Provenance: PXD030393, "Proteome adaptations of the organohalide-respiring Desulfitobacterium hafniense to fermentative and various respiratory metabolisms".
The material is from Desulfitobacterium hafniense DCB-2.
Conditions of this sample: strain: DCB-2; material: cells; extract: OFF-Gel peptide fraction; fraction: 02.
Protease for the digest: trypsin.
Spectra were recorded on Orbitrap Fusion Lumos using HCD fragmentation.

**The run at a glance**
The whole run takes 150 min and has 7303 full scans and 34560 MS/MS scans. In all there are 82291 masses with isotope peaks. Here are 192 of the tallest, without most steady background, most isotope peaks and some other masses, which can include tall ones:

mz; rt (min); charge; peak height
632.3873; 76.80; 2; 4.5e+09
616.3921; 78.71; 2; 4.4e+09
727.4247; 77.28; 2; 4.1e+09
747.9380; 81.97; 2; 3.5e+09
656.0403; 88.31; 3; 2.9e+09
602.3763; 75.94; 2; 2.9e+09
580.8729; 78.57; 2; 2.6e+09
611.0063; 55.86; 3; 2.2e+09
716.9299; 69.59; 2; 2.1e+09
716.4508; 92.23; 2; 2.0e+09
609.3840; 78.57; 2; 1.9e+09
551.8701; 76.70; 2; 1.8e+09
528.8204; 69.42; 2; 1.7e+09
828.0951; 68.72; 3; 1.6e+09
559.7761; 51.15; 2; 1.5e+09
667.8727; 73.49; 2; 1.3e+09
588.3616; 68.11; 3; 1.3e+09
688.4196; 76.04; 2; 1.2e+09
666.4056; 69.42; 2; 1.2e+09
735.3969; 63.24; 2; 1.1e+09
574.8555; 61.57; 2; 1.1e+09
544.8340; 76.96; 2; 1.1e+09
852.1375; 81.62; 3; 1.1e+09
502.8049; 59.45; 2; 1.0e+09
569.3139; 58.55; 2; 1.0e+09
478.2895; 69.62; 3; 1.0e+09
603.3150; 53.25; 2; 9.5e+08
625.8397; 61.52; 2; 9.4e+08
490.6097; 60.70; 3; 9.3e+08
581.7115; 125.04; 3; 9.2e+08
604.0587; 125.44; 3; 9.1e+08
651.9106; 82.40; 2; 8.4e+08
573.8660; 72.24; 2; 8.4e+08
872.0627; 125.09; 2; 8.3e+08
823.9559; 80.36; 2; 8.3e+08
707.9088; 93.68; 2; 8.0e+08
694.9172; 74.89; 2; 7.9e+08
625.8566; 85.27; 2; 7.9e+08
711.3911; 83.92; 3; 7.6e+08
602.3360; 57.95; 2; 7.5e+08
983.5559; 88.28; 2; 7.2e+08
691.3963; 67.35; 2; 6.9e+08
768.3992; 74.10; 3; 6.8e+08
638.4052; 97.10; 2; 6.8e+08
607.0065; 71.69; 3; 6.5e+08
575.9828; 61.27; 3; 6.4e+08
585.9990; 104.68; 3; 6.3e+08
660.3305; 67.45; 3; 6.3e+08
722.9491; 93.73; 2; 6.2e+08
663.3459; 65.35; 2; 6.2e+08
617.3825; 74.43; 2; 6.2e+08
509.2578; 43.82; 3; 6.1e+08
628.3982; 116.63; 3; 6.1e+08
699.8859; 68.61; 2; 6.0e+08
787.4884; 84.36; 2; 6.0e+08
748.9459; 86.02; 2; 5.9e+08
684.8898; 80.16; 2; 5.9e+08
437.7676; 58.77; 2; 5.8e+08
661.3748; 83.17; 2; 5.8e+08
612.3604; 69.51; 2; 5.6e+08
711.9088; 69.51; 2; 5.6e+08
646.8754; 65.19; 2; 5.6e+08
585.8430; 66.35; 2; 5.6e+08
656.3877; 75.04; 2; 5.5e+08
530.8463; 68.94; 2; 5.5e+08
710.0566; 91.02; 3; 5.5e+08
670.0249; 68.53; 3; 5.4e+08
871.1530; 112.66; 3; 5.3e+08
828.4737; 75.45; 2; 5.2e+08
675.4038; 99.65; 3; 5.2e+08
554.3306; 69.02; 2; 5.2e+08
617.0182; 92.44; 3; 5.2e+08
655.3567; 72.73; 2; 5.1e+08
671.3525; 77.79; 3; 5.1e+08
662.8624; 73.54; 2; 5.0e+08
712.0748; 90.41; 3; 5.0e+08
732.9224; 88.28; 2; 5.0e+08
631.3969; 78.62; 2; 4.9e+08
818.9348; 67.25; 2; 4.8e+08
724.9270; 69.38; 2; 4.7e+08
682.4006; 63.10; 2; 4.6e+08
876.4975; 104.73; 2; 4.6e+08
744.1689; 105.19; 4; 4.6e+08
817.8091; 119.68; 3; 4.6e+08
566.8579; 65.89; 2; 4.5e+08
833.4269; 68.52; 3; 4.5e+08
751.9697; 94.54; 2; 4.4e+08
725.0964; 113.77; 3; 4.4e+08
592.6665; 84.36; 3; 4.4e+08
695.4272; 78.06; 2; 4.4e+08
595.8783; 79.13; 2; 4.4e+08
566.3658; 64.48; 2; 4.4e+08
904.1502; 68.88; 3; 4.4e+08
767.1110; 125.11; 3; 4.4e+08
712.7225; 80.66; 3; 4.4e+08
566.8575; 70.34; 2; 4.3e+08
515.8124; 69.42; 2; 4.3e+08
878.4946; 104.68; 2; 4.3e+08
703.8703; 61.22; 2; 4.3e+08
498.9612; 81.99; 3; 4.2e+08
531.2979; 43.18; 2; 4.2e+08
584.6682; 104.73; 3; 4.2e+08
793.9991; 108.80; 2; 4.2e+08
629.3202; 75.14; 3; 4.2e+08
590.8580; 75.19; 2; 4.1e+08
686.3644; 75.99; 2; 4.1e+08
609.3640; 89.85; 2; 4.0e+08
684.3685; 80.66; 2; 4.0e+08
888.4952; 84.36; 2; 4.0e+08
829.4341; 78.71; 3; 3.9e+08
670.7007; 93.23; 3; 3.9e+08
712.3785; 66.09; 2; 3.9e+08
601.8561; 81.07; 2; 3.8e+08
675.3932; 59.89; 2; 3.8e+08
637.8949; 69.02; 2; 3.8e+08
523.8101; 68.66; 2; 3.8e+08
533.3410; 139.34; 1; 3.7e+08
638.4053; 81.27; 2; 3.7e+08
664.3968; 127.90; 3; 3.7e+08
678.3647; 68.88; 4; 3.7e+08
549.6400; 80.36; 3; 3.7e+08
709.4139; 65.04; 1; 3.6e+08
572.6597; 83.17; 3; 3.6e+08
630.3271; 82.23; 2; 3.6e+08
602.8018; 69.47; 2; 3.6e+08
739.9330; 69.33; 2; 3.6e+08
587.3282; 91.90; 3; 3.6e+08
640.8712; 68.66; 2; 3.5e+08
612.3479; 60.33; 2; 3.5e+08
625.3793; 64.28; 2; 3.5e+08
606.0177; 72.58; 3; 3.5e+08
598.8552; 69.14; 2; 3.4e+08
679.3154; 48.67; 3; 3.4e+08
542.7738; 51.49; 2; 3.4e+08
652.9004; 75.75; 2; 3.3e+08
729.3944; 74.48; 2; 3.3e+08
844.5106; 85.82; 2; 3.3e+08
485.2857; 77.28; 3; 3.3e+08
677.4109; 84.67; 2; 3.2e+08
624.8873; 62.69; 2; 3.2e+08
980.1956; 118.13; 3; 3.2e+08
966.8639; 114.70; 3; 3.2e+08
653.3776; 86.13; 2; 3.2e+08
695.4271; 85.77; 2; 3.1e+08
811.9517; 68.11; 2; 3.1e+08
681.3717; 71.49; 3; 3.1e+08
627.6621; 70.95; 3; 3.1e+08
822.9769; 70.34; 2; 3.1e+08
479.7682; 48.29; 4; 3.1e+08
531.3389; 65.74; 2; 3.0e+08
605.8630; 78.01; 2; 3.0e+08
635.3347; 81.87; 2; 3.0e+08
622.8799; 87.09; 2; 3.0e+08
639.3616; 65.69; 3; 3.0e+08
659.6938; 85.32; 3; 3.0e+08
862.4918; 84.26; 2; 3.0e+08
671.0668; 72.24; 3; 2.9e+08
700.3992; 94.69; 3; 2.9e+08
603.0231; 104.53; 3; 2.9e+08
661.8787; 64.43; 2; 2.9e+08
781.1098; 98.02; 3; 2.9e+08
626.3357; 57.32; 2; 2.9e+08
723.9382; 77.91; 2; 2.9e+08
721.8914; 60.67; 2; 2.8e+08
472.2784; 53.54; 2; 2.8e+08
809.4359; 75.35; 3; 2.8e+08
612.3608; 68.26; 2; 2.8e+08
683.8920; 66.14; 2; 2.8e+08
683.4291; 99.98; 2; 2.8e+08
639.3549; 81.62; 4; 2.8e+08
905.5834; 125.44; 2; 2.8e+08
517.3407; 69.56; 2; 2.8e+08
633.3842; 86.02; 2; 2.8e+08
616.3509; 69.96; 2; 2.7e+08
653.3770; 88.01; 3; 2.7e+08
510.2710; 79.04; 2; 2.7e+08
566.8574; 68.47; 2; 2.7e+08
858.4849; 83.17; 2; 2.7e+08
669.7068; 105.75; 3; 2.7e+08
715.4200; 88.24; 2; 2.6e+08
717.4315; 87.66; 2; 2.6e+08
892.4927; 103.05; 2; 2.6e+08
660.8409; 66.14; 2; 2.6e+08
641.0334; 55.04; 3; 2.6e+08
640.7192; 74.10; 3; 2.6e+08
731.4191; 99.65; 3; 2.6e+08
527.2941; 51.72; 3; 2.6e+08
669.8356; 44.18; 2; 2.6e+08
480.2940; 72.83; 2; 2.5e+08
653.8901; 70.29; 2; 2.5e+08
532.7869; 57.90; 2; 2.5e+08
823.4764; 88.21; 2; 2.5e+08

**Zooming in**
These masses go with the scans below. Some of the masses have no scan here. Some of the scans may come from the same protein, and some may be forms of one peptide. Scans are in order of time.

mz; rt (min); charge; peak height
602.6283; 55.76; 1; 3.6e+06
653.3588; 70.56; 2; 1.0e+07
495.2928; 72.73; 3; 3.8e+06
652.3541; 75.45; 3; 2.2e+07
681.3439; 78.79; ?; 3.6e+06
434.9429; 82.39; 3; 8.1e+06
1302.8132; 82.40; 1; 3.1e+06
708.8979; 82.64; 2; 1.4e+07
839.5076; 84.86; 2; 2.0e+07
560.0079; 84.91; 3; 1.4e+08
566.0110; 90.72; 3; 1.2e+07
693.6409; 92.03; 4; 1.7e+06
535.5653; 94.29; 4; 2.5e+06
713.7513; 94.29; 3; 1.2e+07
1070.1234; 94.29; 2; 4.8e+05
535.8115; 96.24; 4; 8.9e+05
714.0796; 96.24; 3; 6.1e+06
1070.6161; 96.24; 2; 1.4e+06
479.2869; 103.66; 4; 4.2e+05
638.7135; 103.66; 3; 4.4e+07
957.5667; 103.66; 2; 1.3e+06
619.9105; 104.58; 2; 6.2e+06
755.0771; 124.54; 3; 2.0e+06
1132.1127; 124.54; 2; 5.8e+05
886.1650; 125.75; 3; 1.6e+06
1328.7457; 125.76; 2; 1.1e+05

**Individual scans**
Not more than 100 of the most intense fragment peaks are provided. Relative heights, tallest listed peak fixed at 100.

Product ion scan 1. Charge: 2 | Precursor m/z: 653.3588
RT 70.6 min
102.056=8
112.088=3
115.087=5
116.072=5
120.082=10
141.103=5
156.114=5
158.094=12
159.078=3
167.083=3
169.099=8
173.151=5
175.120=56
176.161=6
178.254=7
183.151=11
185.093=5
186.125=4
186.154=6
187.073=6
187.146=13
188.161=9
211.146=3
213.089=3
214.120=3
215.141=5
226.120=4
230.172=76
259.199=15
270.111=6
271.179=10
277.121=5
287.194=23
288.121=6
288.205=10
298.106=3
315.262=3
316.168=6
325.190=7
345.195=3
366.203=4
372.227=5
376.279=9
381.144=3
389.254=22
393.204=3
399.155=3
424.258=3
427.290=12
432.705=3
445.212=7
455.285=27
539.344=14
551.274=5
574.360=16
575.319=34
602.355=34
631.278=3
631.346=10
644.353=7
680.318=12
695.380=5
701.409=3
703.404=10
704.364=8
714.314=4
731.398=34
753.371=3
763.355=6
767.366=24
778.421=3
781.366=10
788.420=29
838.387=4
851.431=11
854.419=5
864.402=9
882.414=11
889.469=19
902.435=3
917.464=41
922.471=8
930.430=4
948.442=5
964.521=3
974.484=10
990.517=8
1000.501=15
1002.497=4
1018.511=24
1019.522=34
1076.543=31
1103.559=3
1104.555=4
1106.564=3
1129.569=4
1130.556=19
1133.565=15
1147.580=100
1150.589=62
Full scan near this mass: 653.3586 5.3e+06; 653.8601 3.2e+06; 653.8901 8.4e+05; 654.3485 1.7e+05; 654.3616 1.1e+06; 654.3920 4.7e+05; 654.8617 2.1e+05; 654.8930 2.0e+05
Peak annotations: 175.120: y1, 288.205: y2, 389.254: y3, 575.319: y5, 704.364: y6, 851.431: y7, 922.471: y8, 1019.522: y9, 287.194: b1, 455.285: b3, 602.355: b4, 731.398: b5, 788.420: b6, 917.464: b7, 1018.511: b8, 158.094: y1-NH3, 271.179: y2-NH3, 372.227: y3-NH3, 1002.497: y9-NH3, 1000.501: b8-H2O, 259.199: a1, 427.290: a3, 574.360: a4, 703.404: a5, 889.469: a7, 990.517: a8, 644.353: parent-H2O^2, 270.111: internal GET-H2O, 288.121: internal GET, 316.168: internal PAF, 445.212: internal PAFE, 631.278: internal PAFEGE, 102.056: Imm-E, 112.088: Imm-R-NH3, 120.082: Imm-F, 230.172: cleaved tag
Peptide candidates:
  (tmt)-GPAFEGETIR 0.99

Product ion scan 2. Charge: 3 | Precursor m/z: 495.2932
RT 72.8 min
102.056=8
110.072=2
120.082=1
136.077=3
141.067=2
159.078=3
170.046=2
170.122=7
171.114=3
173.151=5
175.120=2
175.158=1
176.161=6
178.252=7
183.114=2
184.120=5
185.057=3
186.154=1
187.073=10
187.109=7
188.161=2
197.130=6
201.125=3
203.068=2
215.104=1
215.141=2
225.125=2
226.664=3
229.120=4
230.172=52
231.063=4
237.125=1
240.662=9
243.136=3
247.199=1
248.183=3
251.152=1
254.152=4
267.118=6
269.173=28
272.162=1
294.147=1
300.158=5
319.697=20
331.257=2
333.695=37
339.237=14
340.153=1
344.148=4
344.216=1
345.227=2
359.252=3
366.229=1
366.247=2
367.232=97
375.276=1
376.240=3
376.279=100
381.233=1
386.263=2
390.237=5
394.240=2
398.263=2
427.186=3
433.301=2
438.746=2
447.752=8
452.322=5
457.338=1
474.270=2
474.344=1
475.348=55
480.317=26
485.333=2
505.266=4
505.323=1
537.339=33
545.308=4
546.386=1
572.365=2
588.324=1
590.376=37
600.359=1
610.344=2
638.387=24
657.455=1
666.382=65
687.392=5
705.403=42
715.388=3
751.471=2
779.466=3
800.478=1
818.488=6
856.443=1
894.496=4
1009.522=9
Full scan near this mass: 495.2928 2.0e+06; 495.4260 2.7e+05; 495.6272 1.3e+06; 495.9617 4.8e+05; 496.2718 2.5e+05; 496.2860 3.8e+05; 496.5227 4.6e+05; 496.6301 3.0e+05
Peak annotations: 376.279: y1, 475.348: y2, 590.376: y3, 705.403: y4, 818.488: y5, 474.270: y6^2, 367.232: b1, 184.120: b1^2, 480.317: b2, 240.662: b2^2, 537.339: b3, 269.173: b3^2, 666.382: b4, 333.695: b4^2, 779.466: b5, 390.237: b5^2, 894.496: b6, 447.752: b6^2, 1009.522: b7, 505.266: b7^2, 359.252: y1-NH3, 457.338: y2-H2O, 572.365: y3-H2O, 687.392: y4-H2O, 800.478: y5-H2O, 381.233: b5-H2O^2, 438.746: b6-H2O^2, 339.237: a1, 452.322: a2, 638.387: a4, 751.471: a5, 159.078: internal GE-CO, 171.114: internal LG, 187.073: internal GE, 187.109: internal DV-CO, 201.125: internal LD-CO, 203.068: internal DD-CO, 215.104: internal DV, 215.141: internal EL-CO, 225.125: internal EL-H2O, 229.120: internal LD, 231.063: internal DD, 243.136: internal EL, 300.158: internal LGE, 344.148: internal LDD, 102.056: Imm-E, 110.072: Imm-H, 230.172: cleaved tag
Peptide candidates:
  (tmt)-HLGELDDVK(tmt) 0.99

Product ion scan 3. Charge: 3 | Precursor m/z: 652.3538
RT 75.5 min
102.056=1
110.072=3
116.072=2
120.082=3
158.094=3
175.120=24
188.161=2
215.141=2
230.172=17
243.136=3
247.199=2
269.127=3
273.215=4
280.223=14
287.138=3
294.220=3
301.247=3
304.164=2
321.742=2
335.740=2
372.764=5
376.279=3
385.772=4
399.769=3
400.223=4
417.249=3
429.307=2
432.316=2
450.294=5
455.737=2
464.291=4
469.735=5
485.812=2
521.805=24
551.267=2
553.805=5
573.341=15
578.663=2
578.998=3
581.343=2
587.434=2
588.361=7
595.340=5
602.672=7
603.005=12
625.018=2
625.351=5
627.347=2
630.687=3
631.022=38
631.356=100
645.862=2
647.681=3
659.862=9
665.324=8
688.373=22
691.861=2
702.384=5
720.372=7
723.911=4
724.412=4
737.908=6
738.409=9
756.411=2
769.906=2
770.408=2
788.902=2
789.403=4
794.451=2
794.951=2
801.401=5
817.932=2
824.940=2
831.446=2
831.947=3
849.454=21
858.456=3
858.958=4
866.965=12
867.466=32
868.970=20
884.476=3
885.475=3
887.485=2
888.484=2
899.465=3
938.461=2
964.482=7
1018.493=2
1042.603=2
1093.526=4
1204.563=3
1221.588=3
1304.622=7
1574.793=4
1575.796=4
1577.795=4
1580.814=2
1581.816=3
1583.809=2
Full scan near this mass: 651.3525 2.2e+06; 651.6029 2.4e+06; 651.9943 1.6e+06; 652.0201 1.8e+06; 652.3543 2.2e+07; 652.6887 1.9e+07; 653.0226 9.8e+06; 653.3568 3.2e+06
Peak annotations: 175.120: y1, 304.164: y2, 417.249: y3, 573.341: y5, 702.384: y6, 849.454: y7, 964.482: y8, 1093.526: y9, 1221.588: y10, 587.434: b1, 294.220: b1^2, 553.805: b5^2, 691.861: b7^2, 720.372: b8^2, 769.906: b9^2, 158.094: y1-NH3, 287.138: y2-NH3, 400.223: y3-NH3, 831.446: y7-H2O, 1204.563: y10-NH3, 1304.622: y11-CH4SO, 1042.603: b5-CH4SO, 817.932: b10-NH3^2, 631.022: parent-CH4SO^3, 102.056: Imm-E, 120.082: Imm-F, 230.172: cleaved tag, 770.408: b9^2 isotope
Peptide candidates:
  (tmt)-K(tmt)M(ox)QEDFEGVLER 0.99

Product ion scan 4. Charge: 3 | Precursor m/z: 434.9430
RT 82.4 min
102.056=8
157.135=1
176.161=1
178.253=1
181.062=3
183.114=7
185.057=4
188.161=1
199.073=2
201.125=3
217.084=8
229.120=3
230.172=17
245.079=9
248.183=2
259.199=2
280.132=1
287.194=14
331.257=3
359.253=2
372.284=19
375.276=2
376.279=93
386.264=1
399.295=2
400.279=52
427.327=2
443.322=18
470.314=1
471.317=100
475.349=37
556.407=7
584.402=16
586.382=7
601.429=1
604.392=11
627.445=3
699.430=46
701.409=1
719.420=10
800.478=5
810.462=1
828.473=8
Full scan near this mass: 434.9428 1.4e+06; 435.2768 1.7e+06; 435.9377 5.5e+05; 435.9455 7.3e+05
Peak annotations: 376.279: y1, 475.349: y2, 604.392: y3, 719.420: y4, 287.194: b1, 400.279: b2, 471.317: b3, 584.402: b4, 699.430: b5, 828.473: b6, 359.253: y1-NH3, 586.382: y3-H2O, 701.409: y4-H2O, 810.462: b6-H2O, 259.199: a1, 372.284: a2, 443.322: a3, 556.407: a4, 800.478: a6, 201.125: internal ID-CO, 217.084: internal DE-CO, 229.120: internal ID, 245.079: internal DE, 102.056: Imm-E, 230.172: cleaved tag
Peptide candidates:
  (tmt)-GLAIDEVK(tmt) 0.99

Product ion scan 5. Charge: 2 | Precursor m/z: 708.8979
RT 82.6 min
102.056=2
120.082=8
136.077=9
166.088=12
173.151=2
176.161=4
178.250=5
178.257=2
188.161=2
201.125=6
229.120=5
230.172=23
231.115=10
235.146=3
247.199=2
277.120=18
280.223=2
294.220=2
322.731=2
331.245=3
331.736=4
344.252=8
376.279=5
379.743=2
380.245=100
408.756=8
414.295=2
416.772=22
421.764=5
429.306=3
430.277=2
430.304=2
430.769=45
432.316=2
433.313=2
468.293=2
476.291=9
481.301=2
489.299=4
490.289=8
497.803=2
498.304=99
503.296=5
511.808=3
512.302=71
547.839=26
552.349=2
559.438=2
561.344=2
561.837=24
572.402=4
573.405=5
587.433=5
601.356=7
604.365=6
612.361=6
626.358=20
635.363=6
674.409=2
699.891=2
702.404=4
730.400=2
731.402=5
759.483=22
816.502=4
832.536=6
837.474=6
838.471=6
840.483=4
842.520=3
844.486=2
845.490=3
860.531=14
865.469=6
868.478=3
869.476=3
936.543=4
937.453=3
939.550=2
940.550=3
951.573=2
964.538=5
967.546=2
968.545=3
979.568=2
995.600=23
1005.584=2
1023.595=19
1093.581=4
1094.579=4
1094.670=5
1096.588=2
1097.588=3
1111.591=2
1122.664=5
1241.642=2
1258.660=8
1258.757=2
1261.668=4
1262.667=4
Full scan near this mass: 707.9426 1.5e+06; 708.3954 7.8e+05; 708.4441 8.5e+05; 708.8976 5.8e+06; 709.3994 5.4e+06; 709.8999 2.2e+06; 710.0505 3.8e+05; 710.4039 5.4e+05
Peak annotations: 166.088: y1, 587.433: b1, 759.483: b3, 860.531: b4, 430.769: b4^2, 1023.595: b5, 512.302: b5^2, 1122.664: b6, 561.837: b6^2, 626.358: b7^2, 277.120: y2-H2O, 842.520: b4-H2O, 421.764: b4-H2O^2, 1005.584: b5-H2O, 503.296: b5-H2O^2, 559.438: a1, 832.536: a4, 995.600: a5, 1094.670: a6, 699.891: parent-H2O^2, 102.056: Imm-E, 120.082: Imm-F, 136.077: Imm-Y, 230.172: cleaved tag
Peptide candidates:
  (tmt)-K(tmt)GDTYVEF 0.98

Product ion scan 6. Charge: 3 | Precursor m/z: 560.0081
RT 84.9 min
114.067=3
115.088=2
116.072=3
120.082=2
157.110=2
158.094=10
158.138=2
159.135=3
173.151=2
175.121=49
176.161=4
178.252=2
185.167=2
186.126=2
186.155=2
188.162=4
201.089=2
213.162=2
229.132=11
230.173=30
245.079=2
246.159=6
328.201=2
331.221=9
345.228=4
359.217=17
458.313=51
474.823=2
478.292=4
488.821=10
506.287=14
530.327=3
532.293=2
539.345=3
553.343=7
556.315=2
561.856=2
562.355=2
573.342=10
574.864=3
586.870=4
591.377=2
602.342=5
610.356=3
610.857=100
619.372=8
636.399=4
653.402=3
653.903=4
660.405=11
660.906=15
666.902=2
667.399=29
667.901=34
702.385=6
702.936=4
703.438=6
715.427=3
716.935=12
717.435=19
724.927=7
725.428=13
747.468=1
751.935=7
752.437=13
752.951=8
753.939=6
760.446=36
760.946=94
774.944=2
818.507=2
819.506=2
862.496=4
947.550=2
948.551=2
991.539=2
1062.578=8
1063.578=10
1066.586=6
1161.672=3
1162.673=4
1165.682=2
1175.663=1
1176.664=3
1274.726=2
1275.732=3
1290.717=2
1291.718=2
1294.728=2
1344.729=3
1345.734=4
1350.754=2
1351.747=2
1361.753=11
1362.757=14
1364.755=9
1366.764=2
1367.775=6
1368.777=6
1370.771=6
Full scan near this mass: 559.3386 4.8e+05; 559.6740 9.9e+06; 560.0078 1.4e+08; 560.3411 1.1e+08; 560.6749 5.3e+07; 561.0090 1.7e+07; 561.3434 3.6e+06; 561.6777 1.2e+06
Peak annotations: 175.121: y1, 246.159: y2, 345.228: y3, 458.313: y4, 573.342: y5, 702.385: y6, 530.327: y7^2, 586.870: y8^2, 660.405: y9^2, 359.217: b1, 506.287: b2, 619.372: b3, 488.821: b4^2, 553.343: b5^2, 610.857: b6^2, 667.399: b7^2, 716.935: b8^2, 157.110: y1-H2O, 158.094: y1-NH3, 229.132: y2-NH3, 328.201: y3-NH3, 556.315: y5-NH3, 602.342: b6-NH3^2, 331.221: a1, 478.292: a2, 591.377: a3, 185.167: internal LV-CO, 213.162: internal LV, 245.079: internal ED, 715.427: internal LK(tmt)ED, 747.468: internal FLK(tmt)E, 120.082: Imm-F, 230.173: cleaved tag, 660.906: y9^2 isotope, 667.901: b7^2 isotope, 717.435: b8^2 isotope
Peptide candidates:
  (tmt)-EFLK(tmt)EDLVAR 0.99

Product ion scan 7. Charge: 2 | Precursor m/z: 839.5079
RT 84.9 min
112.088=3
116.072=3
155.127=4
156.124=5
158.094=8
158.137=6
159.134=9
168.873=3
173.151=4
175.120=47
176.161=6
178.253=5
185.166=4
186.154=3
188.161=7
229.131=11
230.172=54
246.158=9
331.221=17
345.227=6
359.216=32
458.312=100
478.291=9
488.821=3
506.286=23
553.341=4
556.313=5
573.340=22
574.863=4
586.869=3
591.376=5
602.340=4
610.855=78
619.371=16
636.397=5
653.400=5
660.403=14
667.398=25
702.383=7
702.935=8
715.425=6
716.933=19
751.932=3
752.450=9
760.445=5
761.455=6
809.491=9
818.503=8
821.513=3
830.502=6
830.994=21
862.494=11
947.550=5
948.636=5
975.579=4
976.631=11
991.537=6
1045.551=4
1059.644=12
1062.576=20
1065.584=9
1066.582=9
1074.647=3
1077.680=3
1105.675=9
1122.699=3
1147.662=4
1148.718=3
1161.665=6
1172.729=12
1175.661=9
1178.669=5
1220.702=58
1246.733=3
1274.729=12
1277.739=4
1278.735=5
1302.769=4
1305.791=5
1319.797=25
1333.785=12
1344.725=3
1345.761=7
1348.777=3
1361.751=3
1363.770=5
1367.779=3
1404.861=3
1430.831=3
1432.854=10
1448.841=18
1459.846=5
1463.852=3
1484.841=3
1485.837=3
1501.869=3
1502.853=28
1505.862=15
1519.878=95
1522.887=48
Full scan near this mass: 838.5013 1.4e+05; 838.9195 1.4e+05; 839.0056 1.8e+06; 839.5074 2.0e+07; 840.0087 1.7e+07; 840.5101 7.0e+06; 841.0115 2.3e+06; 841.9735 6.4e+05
The same neutral mass as scan 6, in a different charge state and at about the same time. The peaks in common include that scan's y1, y2, y3, y4, y5, y6, y8^2 and y9^2.
Peak annotations: 175.120: y1, 246.158: y2, 345.227: y3, 458.312: y4, 573.340: y5, 702.383: y6, 1059.644: y7, 1172.729: y8, 586.869: y8^2, 1319.797: y9, 660.403: y9^2, 359.216: b1, 506.286: b2, 619.371: b3, 976.631: b4, 1105.675: b5, 553.341: b5^2, 1220.702: b6, 610.855: b6^2, 1333.785: b7, 667.398: b7^2, 1432.854: b8, 716.933: b8^2, 752.450: b9^2, 158.094: y1-NH3, 229.131: y2-NH3, 556.313: y5-NH3, 1302.769: y9-NH3, 602.340: b6-NH3^2, 331.221: a1, 478.291: a2, 591.376: a3, 948.636: a4, 1077.680: a5, 1305.791: a7, 1404.861: a8, 830.502: parent-H2O^2, 830.994: parent-NH3^2, 715.425: internal LK(tmt)ED, 112.088: Imm-R-NH3, 230.172: cleaved tag
Peptide candidates:
  (tmt)-EFLK(tmt)EDLVAR 0.99

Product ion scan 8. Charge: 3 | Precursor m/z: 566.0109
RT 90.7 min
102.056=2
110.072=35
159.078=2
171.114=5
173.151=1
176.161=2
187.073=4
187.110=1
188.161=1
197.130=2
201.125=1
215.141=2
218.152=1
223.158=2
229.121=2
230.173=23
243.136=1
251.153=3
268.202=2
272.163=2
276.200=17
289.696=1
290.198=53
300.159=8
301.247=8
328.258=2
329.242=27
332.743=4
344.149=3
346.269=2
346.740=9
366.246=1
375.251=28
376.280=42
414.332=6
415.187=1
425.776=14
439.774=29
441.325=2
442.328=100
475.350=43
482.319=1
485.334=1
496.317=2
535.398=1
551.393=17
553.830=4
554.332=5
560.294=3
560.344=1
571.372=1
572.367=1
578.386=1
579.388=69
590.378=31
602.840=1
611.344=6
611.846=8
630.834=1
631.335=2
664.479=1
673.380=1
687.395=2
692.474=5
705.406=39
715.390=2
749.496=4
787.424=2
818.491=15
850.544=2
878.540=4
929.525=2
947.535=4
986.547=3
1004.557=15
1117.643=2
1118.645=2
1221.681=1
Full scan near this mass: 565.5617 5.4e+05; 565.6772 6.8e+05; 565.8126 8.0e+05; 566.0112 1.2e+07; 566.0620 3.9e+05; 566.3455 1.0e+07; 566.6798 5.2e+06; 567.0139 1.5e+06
Compared with scan 2, this peptide measures about 212.15 Da heavier. Recurring here: scan 2's y1, y2, y3, y4 and y5. Moved by the same mass, divided by the ion's charge: that scan's b1 to 579.388 (b3 here), b1^2 to 290.198 (b3^2 here), b2 to 692.474 (b4 here), b2^2 to 346.740 (b4^2 here), b3 to 749.496 (b5 here).
Peak annotations: 376.280: y1, 475.350: y2, 590.378: y3, 705.406: y4, 818.491: y5, 947.535: y6, 1004.557: y7, 1117.643: y8, 329.242: b1, 442.328: b2, 579.388: b3, 290.198: b3^2, 692.474: b4, 346.740: b4^2, 749.496: b5, 375.251: b5^2, 878.540: b6, 439.774: b6^2, 496.317: b7^2, 553.830: b8^2, 1221.681: b9, 611.344: b9^2, 572.367: y3-H2O, 687.395: y4-H2O, 929.525: y6-H2O, 986.547: y7-H2O, 366.246: b5-H2O^2, 301.247: a1, 414.332: a2, 551.393: a3, 664.479: a4, 850.544: a6, 159.078: internal GE-CO, 171.114: internal LG, 187.073: internal GE, 201.125: internal LD-CO, 215.141: internal EL-CO, 223.158: internal LH-CO, 229.121: internal LD, 243.136: internal EL, 251.153: internal LH, 300.159: internal LGE, 344.149: internal LDD, 415.187: internal GELD, 102.056: Imm-E, 110.072: Imm-H, 230.173: cleaved tag, 554.332: b8^2 isotope, 611.846: b9^2 isotope, 1118.645: y8 isotope
Peptide candidates:
  (tmt)-VLHLGELDDVK(tmt) 0.99

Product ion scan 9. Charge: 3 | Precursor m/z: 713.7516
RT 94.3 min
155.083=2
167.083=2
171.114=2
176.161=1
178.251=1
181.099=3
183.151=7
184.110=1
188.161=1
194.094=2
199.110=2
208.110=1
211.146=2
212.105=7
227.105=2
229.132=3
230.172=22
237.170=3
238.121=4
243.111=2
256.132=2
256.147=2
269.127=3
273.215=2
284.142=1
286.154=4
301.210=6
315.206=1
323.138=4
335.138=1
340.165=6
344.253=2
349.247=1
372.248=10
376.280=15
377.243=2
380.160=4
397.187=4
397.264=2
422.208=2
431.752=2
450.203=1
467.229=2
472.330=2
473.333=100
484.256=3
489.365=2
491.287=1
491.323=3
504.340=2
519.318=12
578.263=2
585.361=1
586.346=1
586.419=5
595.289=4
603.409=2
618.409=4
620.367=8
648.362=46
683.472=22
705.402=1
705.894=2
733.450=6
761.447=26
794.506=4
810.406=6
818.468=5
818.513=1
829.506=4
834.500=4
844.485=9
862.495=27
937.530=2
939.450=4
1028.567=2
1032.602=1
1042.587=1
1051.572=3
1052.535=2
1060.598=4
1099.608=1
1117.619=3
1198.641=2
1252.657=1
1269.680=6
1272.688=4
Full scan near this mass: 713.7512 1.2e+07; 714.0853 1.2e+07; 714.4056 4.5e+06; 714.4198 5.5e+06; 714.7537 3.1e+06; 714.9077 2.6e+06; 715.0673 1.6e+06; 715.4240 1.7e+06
Peak annotations: 376.280: y1, 473.333: y2, 237.170: y2^2, 586.419: y3, 683.472: y4, 301.210: b1, 372.248: b2, 519.318: b3, 648.362: b4, 761.447: b5, 862.495: b6, 1060.598: b8, 1117.619: b9, 794.506: y5-NH3, 844.485: b6-H2O, 1042.587: b8-H2O, 1099.608: b9-H2O, 273.215: a1, 344.253: a2, 491.323: a3, 620.367: a4, 733.450: a5, 834.500: a6, 1032.602: a8, 155.083: internal GP, 171.114: internal TP-CO, 181.099: internal TP-H2O, 183.151: internal PI-CO, 184.110: internal PN-CO, 199.110: internal TP, 211.146: internal PI, 212.105: internal PN, 238.121: internal PTG-H2O, 243.111: internal NQ, 256.132: internal PTG, 269.127: internal GPN, 340.165: internal PNQ, 397.187: internal GPNQ, 467.229: internal PTGPN, 595.289: internal PTGPNQ, 230.172: cleaved tag
Peptide candidates:
  (tmt)-AAFEITPTGPNQPIPK(tmt) 0.99

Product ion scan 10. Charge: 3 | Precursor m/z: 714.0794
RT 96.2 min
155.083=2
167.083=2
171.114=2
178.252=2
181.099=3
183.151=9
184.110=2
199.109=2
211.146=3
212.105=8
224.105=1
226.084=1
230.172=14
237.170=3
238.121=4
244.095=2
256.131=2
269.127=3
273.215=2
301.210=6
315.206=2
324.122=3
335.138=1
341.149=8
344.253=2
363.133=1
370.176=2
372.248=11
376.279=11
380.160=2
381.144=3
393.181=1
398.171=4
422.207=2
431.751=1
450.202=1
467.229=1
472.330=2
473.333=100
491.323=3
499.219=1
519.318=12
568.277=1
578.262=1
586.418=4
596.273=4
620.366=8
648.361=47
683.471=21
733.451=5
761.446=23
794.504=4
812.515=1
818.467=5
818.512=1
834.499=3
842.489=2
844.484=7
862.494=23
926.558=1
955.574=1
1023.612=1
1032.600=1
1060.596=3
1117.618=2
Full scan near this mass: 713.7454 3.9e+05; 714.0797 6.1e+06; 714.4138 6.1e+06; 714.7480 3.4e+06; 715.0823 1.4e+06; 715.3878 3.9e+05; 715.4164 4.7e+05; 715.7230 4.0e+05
Compared with scan 9, the neutral mass is about 0.98 Da heavier. The peaks in common include scan 9's b6, b8, b9, y1, y2, y2^2, y3 and y4.
Peak annotations: 376.279: y1, 473.333: y2, 237.170: y2^2, 586.418: y3, 683.471: y4, 812.515: y5, 926.558: y6, 1023.612: y7, 301.210: b1, 372.248: b2, 519.318: b3, 648.361: b4, 761.446: b5, 862.494: b6, 1060.596: b8, 1117.618: b9, 844.484: b6-H2O, 273.215: a1, 344.253: a2, 491.323: a3, 620.366: a4, 733.451: a5, 834.499: a6, 1032.600: a8, 155.083: internal GP, 171.114: internal TP-CO, 181.099: internal TP-H2O, 183.151: internal PI-CO, 184.110: internal PN-CO, 199.109: internal TP, 211.146: internal PI, 212.105: internal PN, 238.121: internal PTG-H2O, 244.095: internal NQ(deam), 256.131: internal PTG, 269.127: internal GPN, 341.149: internal PNQ(deam), 370.176: internal TGPN, 398.171: internal GPNQ(deam), 467.229: internal PTGPN, 596.273: internal PTGPNQ(deam), 230.172: cleaved tag
Peptide candidates:
  (tmt)-AAFEITPTGPNQ(deam)PIPK(tmt) 0.90
  (tmt)-AAFEITPTGPN(deam)QPIPK(tmt) 0.10

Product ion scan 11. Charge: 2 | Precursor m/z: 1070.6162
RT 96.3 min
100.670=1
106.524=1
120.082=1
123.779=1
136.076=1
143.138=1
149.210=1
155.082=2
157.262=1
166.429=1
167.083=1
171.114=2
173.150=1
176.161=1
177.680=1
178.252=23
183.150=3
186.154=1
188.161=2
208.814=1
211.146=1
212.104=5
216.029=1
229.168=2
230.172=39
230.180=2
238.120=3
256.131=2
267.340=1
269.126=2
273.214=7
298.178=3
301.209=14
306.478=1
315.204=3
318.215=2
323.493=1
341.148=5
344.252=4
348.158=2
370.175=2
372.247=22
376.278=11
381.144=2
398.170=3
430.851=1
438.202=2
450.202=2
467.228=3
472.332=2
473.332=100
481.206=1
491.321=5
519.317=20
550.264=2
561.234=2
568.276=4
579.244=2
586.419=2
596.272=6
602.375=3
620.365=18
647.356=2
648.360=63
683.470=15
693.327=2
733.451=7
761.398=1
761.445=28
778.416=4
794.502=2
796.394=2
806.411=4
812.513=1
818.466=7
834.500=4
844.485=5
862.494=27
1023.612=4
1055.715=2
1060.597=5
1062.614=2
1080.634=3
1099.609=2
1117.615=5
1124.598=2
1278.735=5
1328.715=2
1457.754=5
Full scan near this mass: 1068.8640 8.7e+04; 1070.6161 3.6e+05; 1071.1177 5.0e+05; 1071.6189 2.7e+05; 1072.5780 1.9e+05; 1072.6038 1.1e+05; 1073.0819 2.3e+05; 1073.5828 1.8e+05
The same neutral mass as scan 10, at another charge and at about the same time. The peaks in common include scan 10's b8, b9, y1, y2, y3, y4, y5 and y7.
Peak annotations: 376.278: y1, 473.332: y2, 586.419: y3, 683.470: y4, 812.513: y5, 1023.612: y7, 1080.634: y8, 1278.735: y10, 301.209: b1, 372.247: b2, 519.317: b3, 648.360: b4, 761.445: b5, 862.494: b6, 1060.597: b8, 1117.615: b9, 1328.715: b11, 1457.754: b12, 844.485: b6-H2O, 1099.609: b9-H2O, 273.214: a1, 344.252: a2, 491.321: a3, 620.365: a4, 733.451: a5, 834.500: a6, 155.082: internal GP, 183.150: internal PI-CO, 211.146: internal PI, 212.104: internal PN, 238.120: internal PTG-H2O, 256.131: internal PTG, 269.126: internal GPN, 341.148: internal PNQ(deam), 348.158: internal AFE, 370.175: internal TGPN, 398.170: internal GPNQ(deam), 438.202: internal PNQ(deam)P, 467.228: internal PTGPN, 596.272: internal PTGPNQ(deam), 120.082: Imm-F, 230.172: cleaved tag
Peptide candidates:
  (tmt)-AAFEITPTGPNQ(deam)PIPK(tmt) 0.99

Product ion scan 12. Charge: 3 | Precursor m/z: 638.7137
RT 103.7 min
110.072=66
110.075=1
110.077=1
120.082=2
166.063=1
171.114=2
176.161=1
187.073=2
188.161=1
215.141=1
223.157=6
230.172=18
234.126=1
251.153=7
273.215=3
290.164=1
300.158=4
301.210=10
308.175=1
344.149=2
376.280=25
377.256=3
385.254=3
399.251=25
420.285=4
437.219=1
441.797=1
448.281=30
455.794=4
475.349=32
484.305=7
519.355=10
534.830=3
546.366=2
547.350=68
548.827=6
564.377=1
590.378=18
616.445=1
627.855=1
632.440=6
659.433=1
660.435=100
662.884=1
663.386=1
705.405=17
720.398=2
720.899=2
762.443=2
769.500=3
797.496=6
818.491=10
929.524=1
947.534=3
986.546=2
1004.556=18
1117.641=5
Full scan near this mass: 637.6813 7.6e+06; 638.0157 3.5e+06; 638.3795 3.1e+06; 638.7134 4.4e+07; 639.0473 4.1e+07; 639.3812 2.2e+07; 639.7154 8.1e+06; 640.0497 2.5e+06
Against scan 8, this peptide measures about 218.11 Da heavier. The peaks in common include that scan's y1, y2, y3, y4, y5, y6, y7 and y8. Moved by the same mass, divided by the ion's charge: scan 8's b1 to 547.350 (b3 here), b2 to 660.435 (b4 here), b3 to 797.496 (b5 here), b3^2 to 399.251 (b5^2 here), b4^2 to 455.794 (b6^2 here).
Peak annotations: 376.280: y1, 475.349: y2, 590.378: y3, 705.405: y4, 818.491: y5, 947.534: y6, 1004.556: y7, 1117.641: y8, 627.855: y9^2, 301.210: b1, 448.281: b2, 547.350: b3, 660.435: b4, 797.496: b5, 399.251: b5^2, 455.794: b6^2, 484.305: b7^2, 548.827: b8^2, 662.884: b10^2, 720.398: b11^2, 929.524: y6-H2O, 986.546: y7-H2O, 273.215: a1, 420.285: a2, 519.355: a3, 632.440: a4, 769.500: a5, 171.114: internal LG, 187.073: internal GE, 223.157: internal LH-CO, 251.153: internal LH, 300.158: internal LGE, 308.175: internal HLG, 344.149: internal LDD, 437.219: internal HLGE, 110.072: Imm-H, 120.082: Imm-F, 230.172: cleaved tag, 663.386: b10^2 isotope, 720.899: b11^2 isotope
Peptide candidates:
  (tmt)-AFVLHLGELDDVK(tmt) 0.99

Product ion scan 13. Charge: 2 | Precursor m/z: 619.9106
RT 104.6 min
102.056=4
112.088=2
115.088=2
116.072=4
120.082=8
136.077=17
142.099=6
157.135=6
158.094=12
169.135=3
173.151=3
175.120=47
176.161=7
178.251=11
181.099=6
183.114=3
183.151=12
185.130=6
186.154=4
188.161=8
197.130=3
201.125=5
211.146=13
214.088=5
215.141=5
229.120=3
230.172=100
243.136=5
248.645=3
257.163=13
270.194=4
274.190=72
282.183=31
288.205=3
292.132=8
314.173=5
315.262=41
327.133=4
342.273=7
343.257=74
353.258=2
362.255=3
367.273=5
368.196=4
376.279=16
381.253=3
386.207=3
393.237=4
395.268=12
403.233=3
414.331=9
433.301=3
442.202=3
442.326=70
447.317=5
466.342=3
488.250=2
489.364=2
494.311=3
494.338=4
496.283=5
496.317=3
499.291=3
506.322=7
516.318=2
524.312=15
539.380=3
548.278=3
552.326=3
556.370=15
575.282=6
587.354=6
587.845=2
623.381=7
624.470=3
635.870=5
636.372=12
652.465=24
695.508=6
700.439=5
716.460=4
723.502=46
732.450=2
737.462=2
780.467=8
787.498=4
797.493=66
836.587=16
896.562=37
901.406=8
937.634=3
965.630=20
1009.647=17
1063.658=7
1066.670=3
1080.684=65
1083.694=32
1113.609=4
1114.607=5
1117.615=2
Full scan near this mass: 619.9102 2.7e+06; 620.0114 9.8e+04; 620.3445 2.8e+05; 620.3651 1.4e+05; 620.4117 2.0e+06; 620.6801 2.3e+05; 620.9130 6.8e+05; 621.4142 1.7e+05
Peak annotations: 175.120: y1, 274.190: y2, 403.233: y3, 516.318: y4, 587.354: y5, 700.439: y6, 797.493: y7, 896.562: y8, 343.257: b1, 442.326: b2, 539.380: b3, 652.465: b4, 723.502: b5, 836.587: b6, 965.630: b7, 158.094: y1-NH3, 257.163: y2-NH3, 386.207: y3-NH3, 499.291: y4-NH3, 780.467: y7-NH3, 315.262: a1, 414.331: a2, 624.470: a4, 695.508: a5, 937.634: a7, 157.135: internal LA-CO, 169.135: internal VP-CO, 183.151: internal PL-CO, 185.130: internal LA, 197.130: internal VP, 201.125: internal EV-CO, 211.146: internal PL, 215.141: internal LE-CO, 229.120: internal EV, 243.136: internal LE, 282.183: internal PLA, 314.173: internal ALE, 381.253: internal VPLA, 395.268: internal PLAL, 524.312: internal PLALE, 623.381: internal PLALEV, 102.056: Imm-E, 112.088: Imm-R-NH3, 230.172: cleaved tag
Peptide candidates:
  (tmt)-IVPLALEVR 0.99

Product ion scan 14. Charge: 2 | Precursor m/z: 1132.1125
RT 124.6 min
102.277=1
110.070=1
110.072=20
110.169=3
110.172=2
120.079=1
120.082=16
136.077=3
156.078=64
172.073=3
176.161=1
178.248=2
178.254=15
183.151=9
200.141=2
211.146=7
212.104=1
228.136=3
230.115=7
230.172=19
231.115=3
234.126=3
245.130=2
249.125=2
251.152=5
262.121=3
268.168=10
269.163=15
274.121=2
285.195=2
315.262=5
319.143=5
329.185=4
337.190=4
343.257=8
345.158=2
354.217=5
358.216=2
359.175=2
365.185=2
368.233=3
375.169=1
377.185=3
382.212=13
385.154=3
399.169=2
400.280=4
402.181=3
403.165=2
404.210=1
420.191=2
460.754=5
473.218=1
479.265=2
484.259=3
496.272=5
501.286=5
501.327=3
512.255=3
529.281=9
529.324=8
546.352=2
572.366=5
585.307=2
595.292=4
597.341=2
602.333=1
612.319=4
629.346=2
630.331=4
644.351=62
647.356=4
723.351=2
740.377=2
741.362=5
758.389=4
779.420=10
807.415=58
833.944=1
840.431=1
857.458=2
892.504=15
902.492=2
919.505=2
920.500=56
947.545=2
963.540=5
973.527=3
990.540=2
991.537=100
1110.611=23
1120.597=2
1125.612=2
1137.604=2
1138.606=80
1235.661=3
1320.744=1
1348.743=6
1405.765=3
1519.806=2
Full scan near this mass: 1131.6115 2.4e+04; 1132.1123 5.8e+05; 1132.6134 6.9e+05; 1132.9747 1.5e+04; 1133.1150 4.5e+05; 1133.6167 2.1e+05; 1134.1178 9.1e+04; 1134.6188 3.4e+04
Peak annotations: 156.078: y1, 269.163: y2, 368.233: y3, 597.341: y5, 1125.612: y10, 343.257: b1, 400.280: b2, 529.324: b3, 644.351: b4, 807.415: b5, 920.500: b6, 991.537: b7, 1138.606: b8, 1235.661: b9, 1348.743: b10, 1405.765: b11, 1519.806: b12, 251.152: y2-H2O, 479.265: y4-NH3, 902.492: b6-H2O, 973.527: b7-H2O, 1120.597: b8-H2O, 315.262: a1, 501.327: a3, 779.420: a5, 892.504: a6, 963.540: a7, 1110.611: a8, 1320.744: a10, 172.073: internal GN, 183.151: internal PL-CO, 200.141: internal QV-CO, 211.146: internal PL, 212.104: internal TQ-H2O, 228.136: internal QV, 230.115: internal TQ, 231.115: internal FT-H2O, 234.126: internal NF-CO, 245.130: internal FP, 249.125: internal FT, 262.121: internal NF, 268.168: internal PLG, 319.143: internal GNF, 329.185: internal TQV, 358.216: internal FPL, 359.175: internal FTQ-H2O, 377.185: internal FTQ, 382.212: internal PLGN, 420.191: internal GNFT, 529.281: internal PLGNF, 630.331: internal PLGNFT, 110.072: Imm-H, 120.082: Imm-F, 136.077: Imm-Y, 230.172: cleaved tag
Peptide candidates:
  (tmt)-IGEDYIAFPLGNFTQVIH 0.99

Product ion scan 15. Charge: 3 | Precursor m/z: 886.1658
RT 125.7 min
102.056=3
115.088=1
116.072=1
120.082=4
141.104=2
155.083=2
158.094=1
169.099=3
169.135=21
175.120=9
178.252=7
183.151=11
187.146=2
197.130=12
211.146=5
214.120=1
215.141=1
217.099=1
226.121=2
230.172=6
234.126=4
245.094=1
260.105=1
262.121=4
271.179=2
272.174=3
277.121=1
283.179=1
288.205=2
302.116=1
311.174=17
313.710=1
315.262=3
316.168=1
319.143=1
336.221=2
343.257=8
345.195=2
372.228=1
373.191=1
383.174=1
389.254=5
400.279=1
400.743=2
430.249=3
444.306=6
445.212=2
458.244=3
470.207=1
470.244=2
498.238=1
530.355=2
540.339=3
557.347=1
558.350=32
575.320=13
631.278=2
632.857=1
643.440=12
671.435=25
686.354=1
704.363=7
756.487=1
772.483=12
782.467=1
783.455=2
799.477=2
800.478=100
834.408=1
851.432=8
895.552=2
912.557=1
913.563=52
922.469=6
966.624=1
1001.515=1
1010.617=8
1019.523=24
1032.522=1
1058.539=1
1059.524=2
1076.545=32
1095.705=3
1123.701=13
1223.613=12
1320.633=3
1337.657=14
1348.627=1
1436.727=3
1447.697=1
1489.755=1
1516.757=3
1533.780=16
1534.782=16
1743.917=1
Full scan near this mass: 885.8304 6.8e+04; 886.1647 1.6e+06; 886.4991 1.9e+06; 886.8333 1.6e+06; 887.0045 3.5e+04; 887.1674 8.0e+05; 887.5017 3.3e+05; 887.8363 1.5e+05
Compared with scan 1, the neutral mass is about 1350.77 Da heavier. The peaks in common include that scan's y1, y2, y3, y5, y6, y7, y8 and y9.
Peak annotations: 175.120: y1, 288.205: y2, 389.254: y3, 575.320: y5, 704.363: y6, 851.432: y7, 922.469: y8, 1019.523: y9, 1076.545: y10, 1223.613: y11, 1337.657: y12, 1436.727: y13, 1533.780: y14, 1743.917: y16, 343.257: b1, 444.306: b2, 558.350: b3, 671.435: b4, 800.478: b5, 913.563: b6, 1010.617: b7, 1123.701: b8, 158.094: y1-NH3, 271.179: y2-NH3, 372.228: y3-NH3, 686.354: y6-H2O, 834.408: y7-NH3, 1001.515: y9-H2O, 1058.539: y10-H2O, 1059.524: y10-NH3, 1320.633: y12-NH3, 1516.757: y14-NH3, 540.339: b3-H2O, 782.467: b5-H2O, 783.455: b5-NH3, 895.552: b6-H2O, 315.262: a1, 530.355: a3, 643.440: a4, 772.483: a5, 1095.705: a8, 141.104: internal PA-CO, 155.083: internal GP, 169.099: internal PA, 169.135: internal PV-CO, 183.151: internal IP-CO, 187.146: internal TI-CO, 197.130: internal PV, 211.146: internal IP, 214.120: internal VN, 215.141: internal TI, 226.121: internal GPA, 234.126: internal NF-CO, 262.121: internal NF, 277.121: internal FE, 311.174: internal PVN, 316.168: internal PAF, 319.143: internal NFG, 373.191: internal FGPA, 445.212: internal PAFE, 458.244: internal PVNF, 631.278: internal PAFEGE, 102.056: Imm-E, 120.082: Imm-F, 230.172: cleaved tag, 1534.782: y14 isotope
Peptide candidates:
  (tmt)-LTNIEIPIPVNFGPAFEGETIR 0.99

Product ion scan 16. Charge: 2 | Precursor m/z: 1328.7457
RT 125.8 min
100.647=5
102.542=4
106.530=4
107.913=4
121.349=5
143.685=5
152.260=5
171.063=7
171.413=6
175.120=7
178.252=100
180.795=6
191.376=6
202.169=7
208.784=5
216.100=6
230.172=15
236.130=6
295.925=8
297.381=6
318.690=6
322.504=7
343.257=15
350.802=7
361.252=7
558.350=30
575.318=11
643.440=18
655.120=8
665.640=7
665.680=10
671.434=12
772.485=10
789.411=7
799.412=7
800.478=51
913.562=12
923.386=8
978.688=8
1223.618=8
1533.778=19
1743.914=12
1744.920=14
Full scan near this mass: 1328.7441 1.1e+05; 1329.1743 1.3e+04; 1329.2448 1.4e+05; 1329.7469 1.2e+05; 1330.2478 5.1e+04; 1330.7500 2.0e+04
Same neutral mass as scan 15, at another charge and at about the same time. Recurring here: that scan's b4, b5, b6, y1, y5, y11, y14 and y16.
Peak annotations: 175.120: y1, 575.318: y5, 1223.618: y11, 1533.778: y14, 1743.914: y16, 343.257: b1, 558.350: b3, 671.434: b4, 800.478: b5, 913.562: b6, 643.440: a4, 772.485: a5, 230.172: cleaved tag, 1744.920: y16 isotope
Peptide candidates:
  (tmt)-LTNIEIPIPVNFGPAFEGETIR 0.90

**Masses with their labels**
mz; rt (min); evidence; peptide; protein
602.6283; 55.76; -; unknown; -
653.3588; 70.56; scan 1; (tmt)-GPAFEGETIR; CO-methylating acetyl-CoA synthase (B8FXA2)
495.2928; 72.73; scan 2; (tmt)-HLGELDDVK(tmt); CO-methylating acetyl-CoA synthase (B8FXA2)
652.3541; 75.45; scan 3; (tmt)-K(tmt)M(ox)QEDFEGVLER; CO-methylating acetyl-CoA synthase (B8FXA2)
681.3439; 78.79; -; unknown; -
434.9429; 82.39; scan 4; (tmt)-GLAIDEVK(tmt); CO-methylating acetyl-CoA synthase (B8FXA2)
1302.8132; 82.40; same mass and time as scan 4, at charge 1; (tmt)-GLAIDEVK(tmt); CO-methylating acetyl-CoA synthase (B8FXA2)
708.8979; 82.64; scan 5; (tmt)-K(tmt)GDTYVEF; CO-methylating acetyl-CoA synthase (B8FXA2)
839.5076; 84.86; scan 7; (tmt)-EFLK(tmt)EDLVAR; CO-methylating acetyl-CoA synthase (B8FXA2)
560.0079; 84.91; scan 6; (tmt)-EFLK(tmt)EDLVAR; CO-methylating acetyl-CoA synthase (B8FXA2)
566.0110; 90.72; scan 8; (tmt)-VLHLGELDDVK(tmt); CO-methylating acetyl-CoA synthase (B8FXA2)
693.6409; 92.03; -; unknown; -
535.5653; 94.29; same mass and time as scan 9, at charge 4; (tmt)-AAFEITPTGPNQPIPK(tmt); CO-methylating acetyl-CoA synthase (B8FXA2)
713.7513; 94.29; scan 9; (tmt)-AAFEITPTGPNQPIPK(tmt); CO-methylating acetyl-CoA synthase (B8FXA2)
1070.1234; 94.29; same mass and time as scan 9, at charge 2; (tmt)-AAFEITPTGPNQPIPK(tmt); CO-methylating acetyl-CoA synthase (B8FXA2)
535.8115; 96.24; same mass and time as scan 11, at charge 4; (tmt)-AAFEITPTGPNQ(deam)PIPK(tmt); CO-methylating acetyl-CoA synthase (B8FXA2)
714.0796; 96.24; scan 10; (tmt)-AAFEITPTGPNQ(deam)PIPK(tmt) (site uncertain); CO-methylating acetyl-CoA synthase (B8FXA2)
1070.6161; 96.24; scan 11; (tmt)-AAFEITPTGPNQ(deam)PIPK(tmt); CO-methylating acetyl-CoA synthase (B8FXA2)
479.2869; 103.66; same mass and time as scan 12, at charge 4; (tmt)-AFVLHLGELDDVK(tmt); CO-methylating acetyl-CoA synthase (B8FXA2)
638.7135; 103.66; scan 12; (tmt)-AFVLHLGELDDVK(tmt); CO-methylating acetyl-CoA synthase (B8FXA2)
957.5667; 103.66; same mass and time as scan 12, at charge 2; (tmt)-AFVLHLGELDDVK(tmt); CO-methylating acetyl-CoA synthase (B8FXA2)
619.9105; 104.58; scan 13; (tmt)-IVPLALEVR; CO-methylating acetyl-CoA synthase (B8FXA2)
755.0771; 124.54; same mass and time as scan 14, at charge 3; (tmt)-IGEDYIAFPLGNFTQVIH; CO-methylating acetyl-CoA synthase (B8FXA2)
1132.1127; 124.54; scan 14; (tmt)-IGEDYIAFPLGNFTQVIH; CO-methylating acetyl-CoA synthase (B8FXA2)
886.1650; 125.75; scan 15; (tmt)-LTNIEIPIPVNFGPAFEGETIR; CO-methylating acetyl-CoA synthase (B8FXA2)
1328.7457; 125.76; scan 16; (tmt)-LTNIEIPIPVNFGPAFEGETIR; CO-methylating acetyl-CoA synthase (B8FXA2)

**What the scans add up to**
- Scans 1, 2, 3, 4, 5, 6, 7, 8, 9, 10, 11, 12, 13, 14, 15 and 16: 12 peptides of CO-methylating acetyl-CoA synthase (Dhaf_2797, B8FXA2). These scans cover residues 197-214, 247-259, 298-306, 310-339, 391-402, 535-558 and 673-682 of its 726 residues.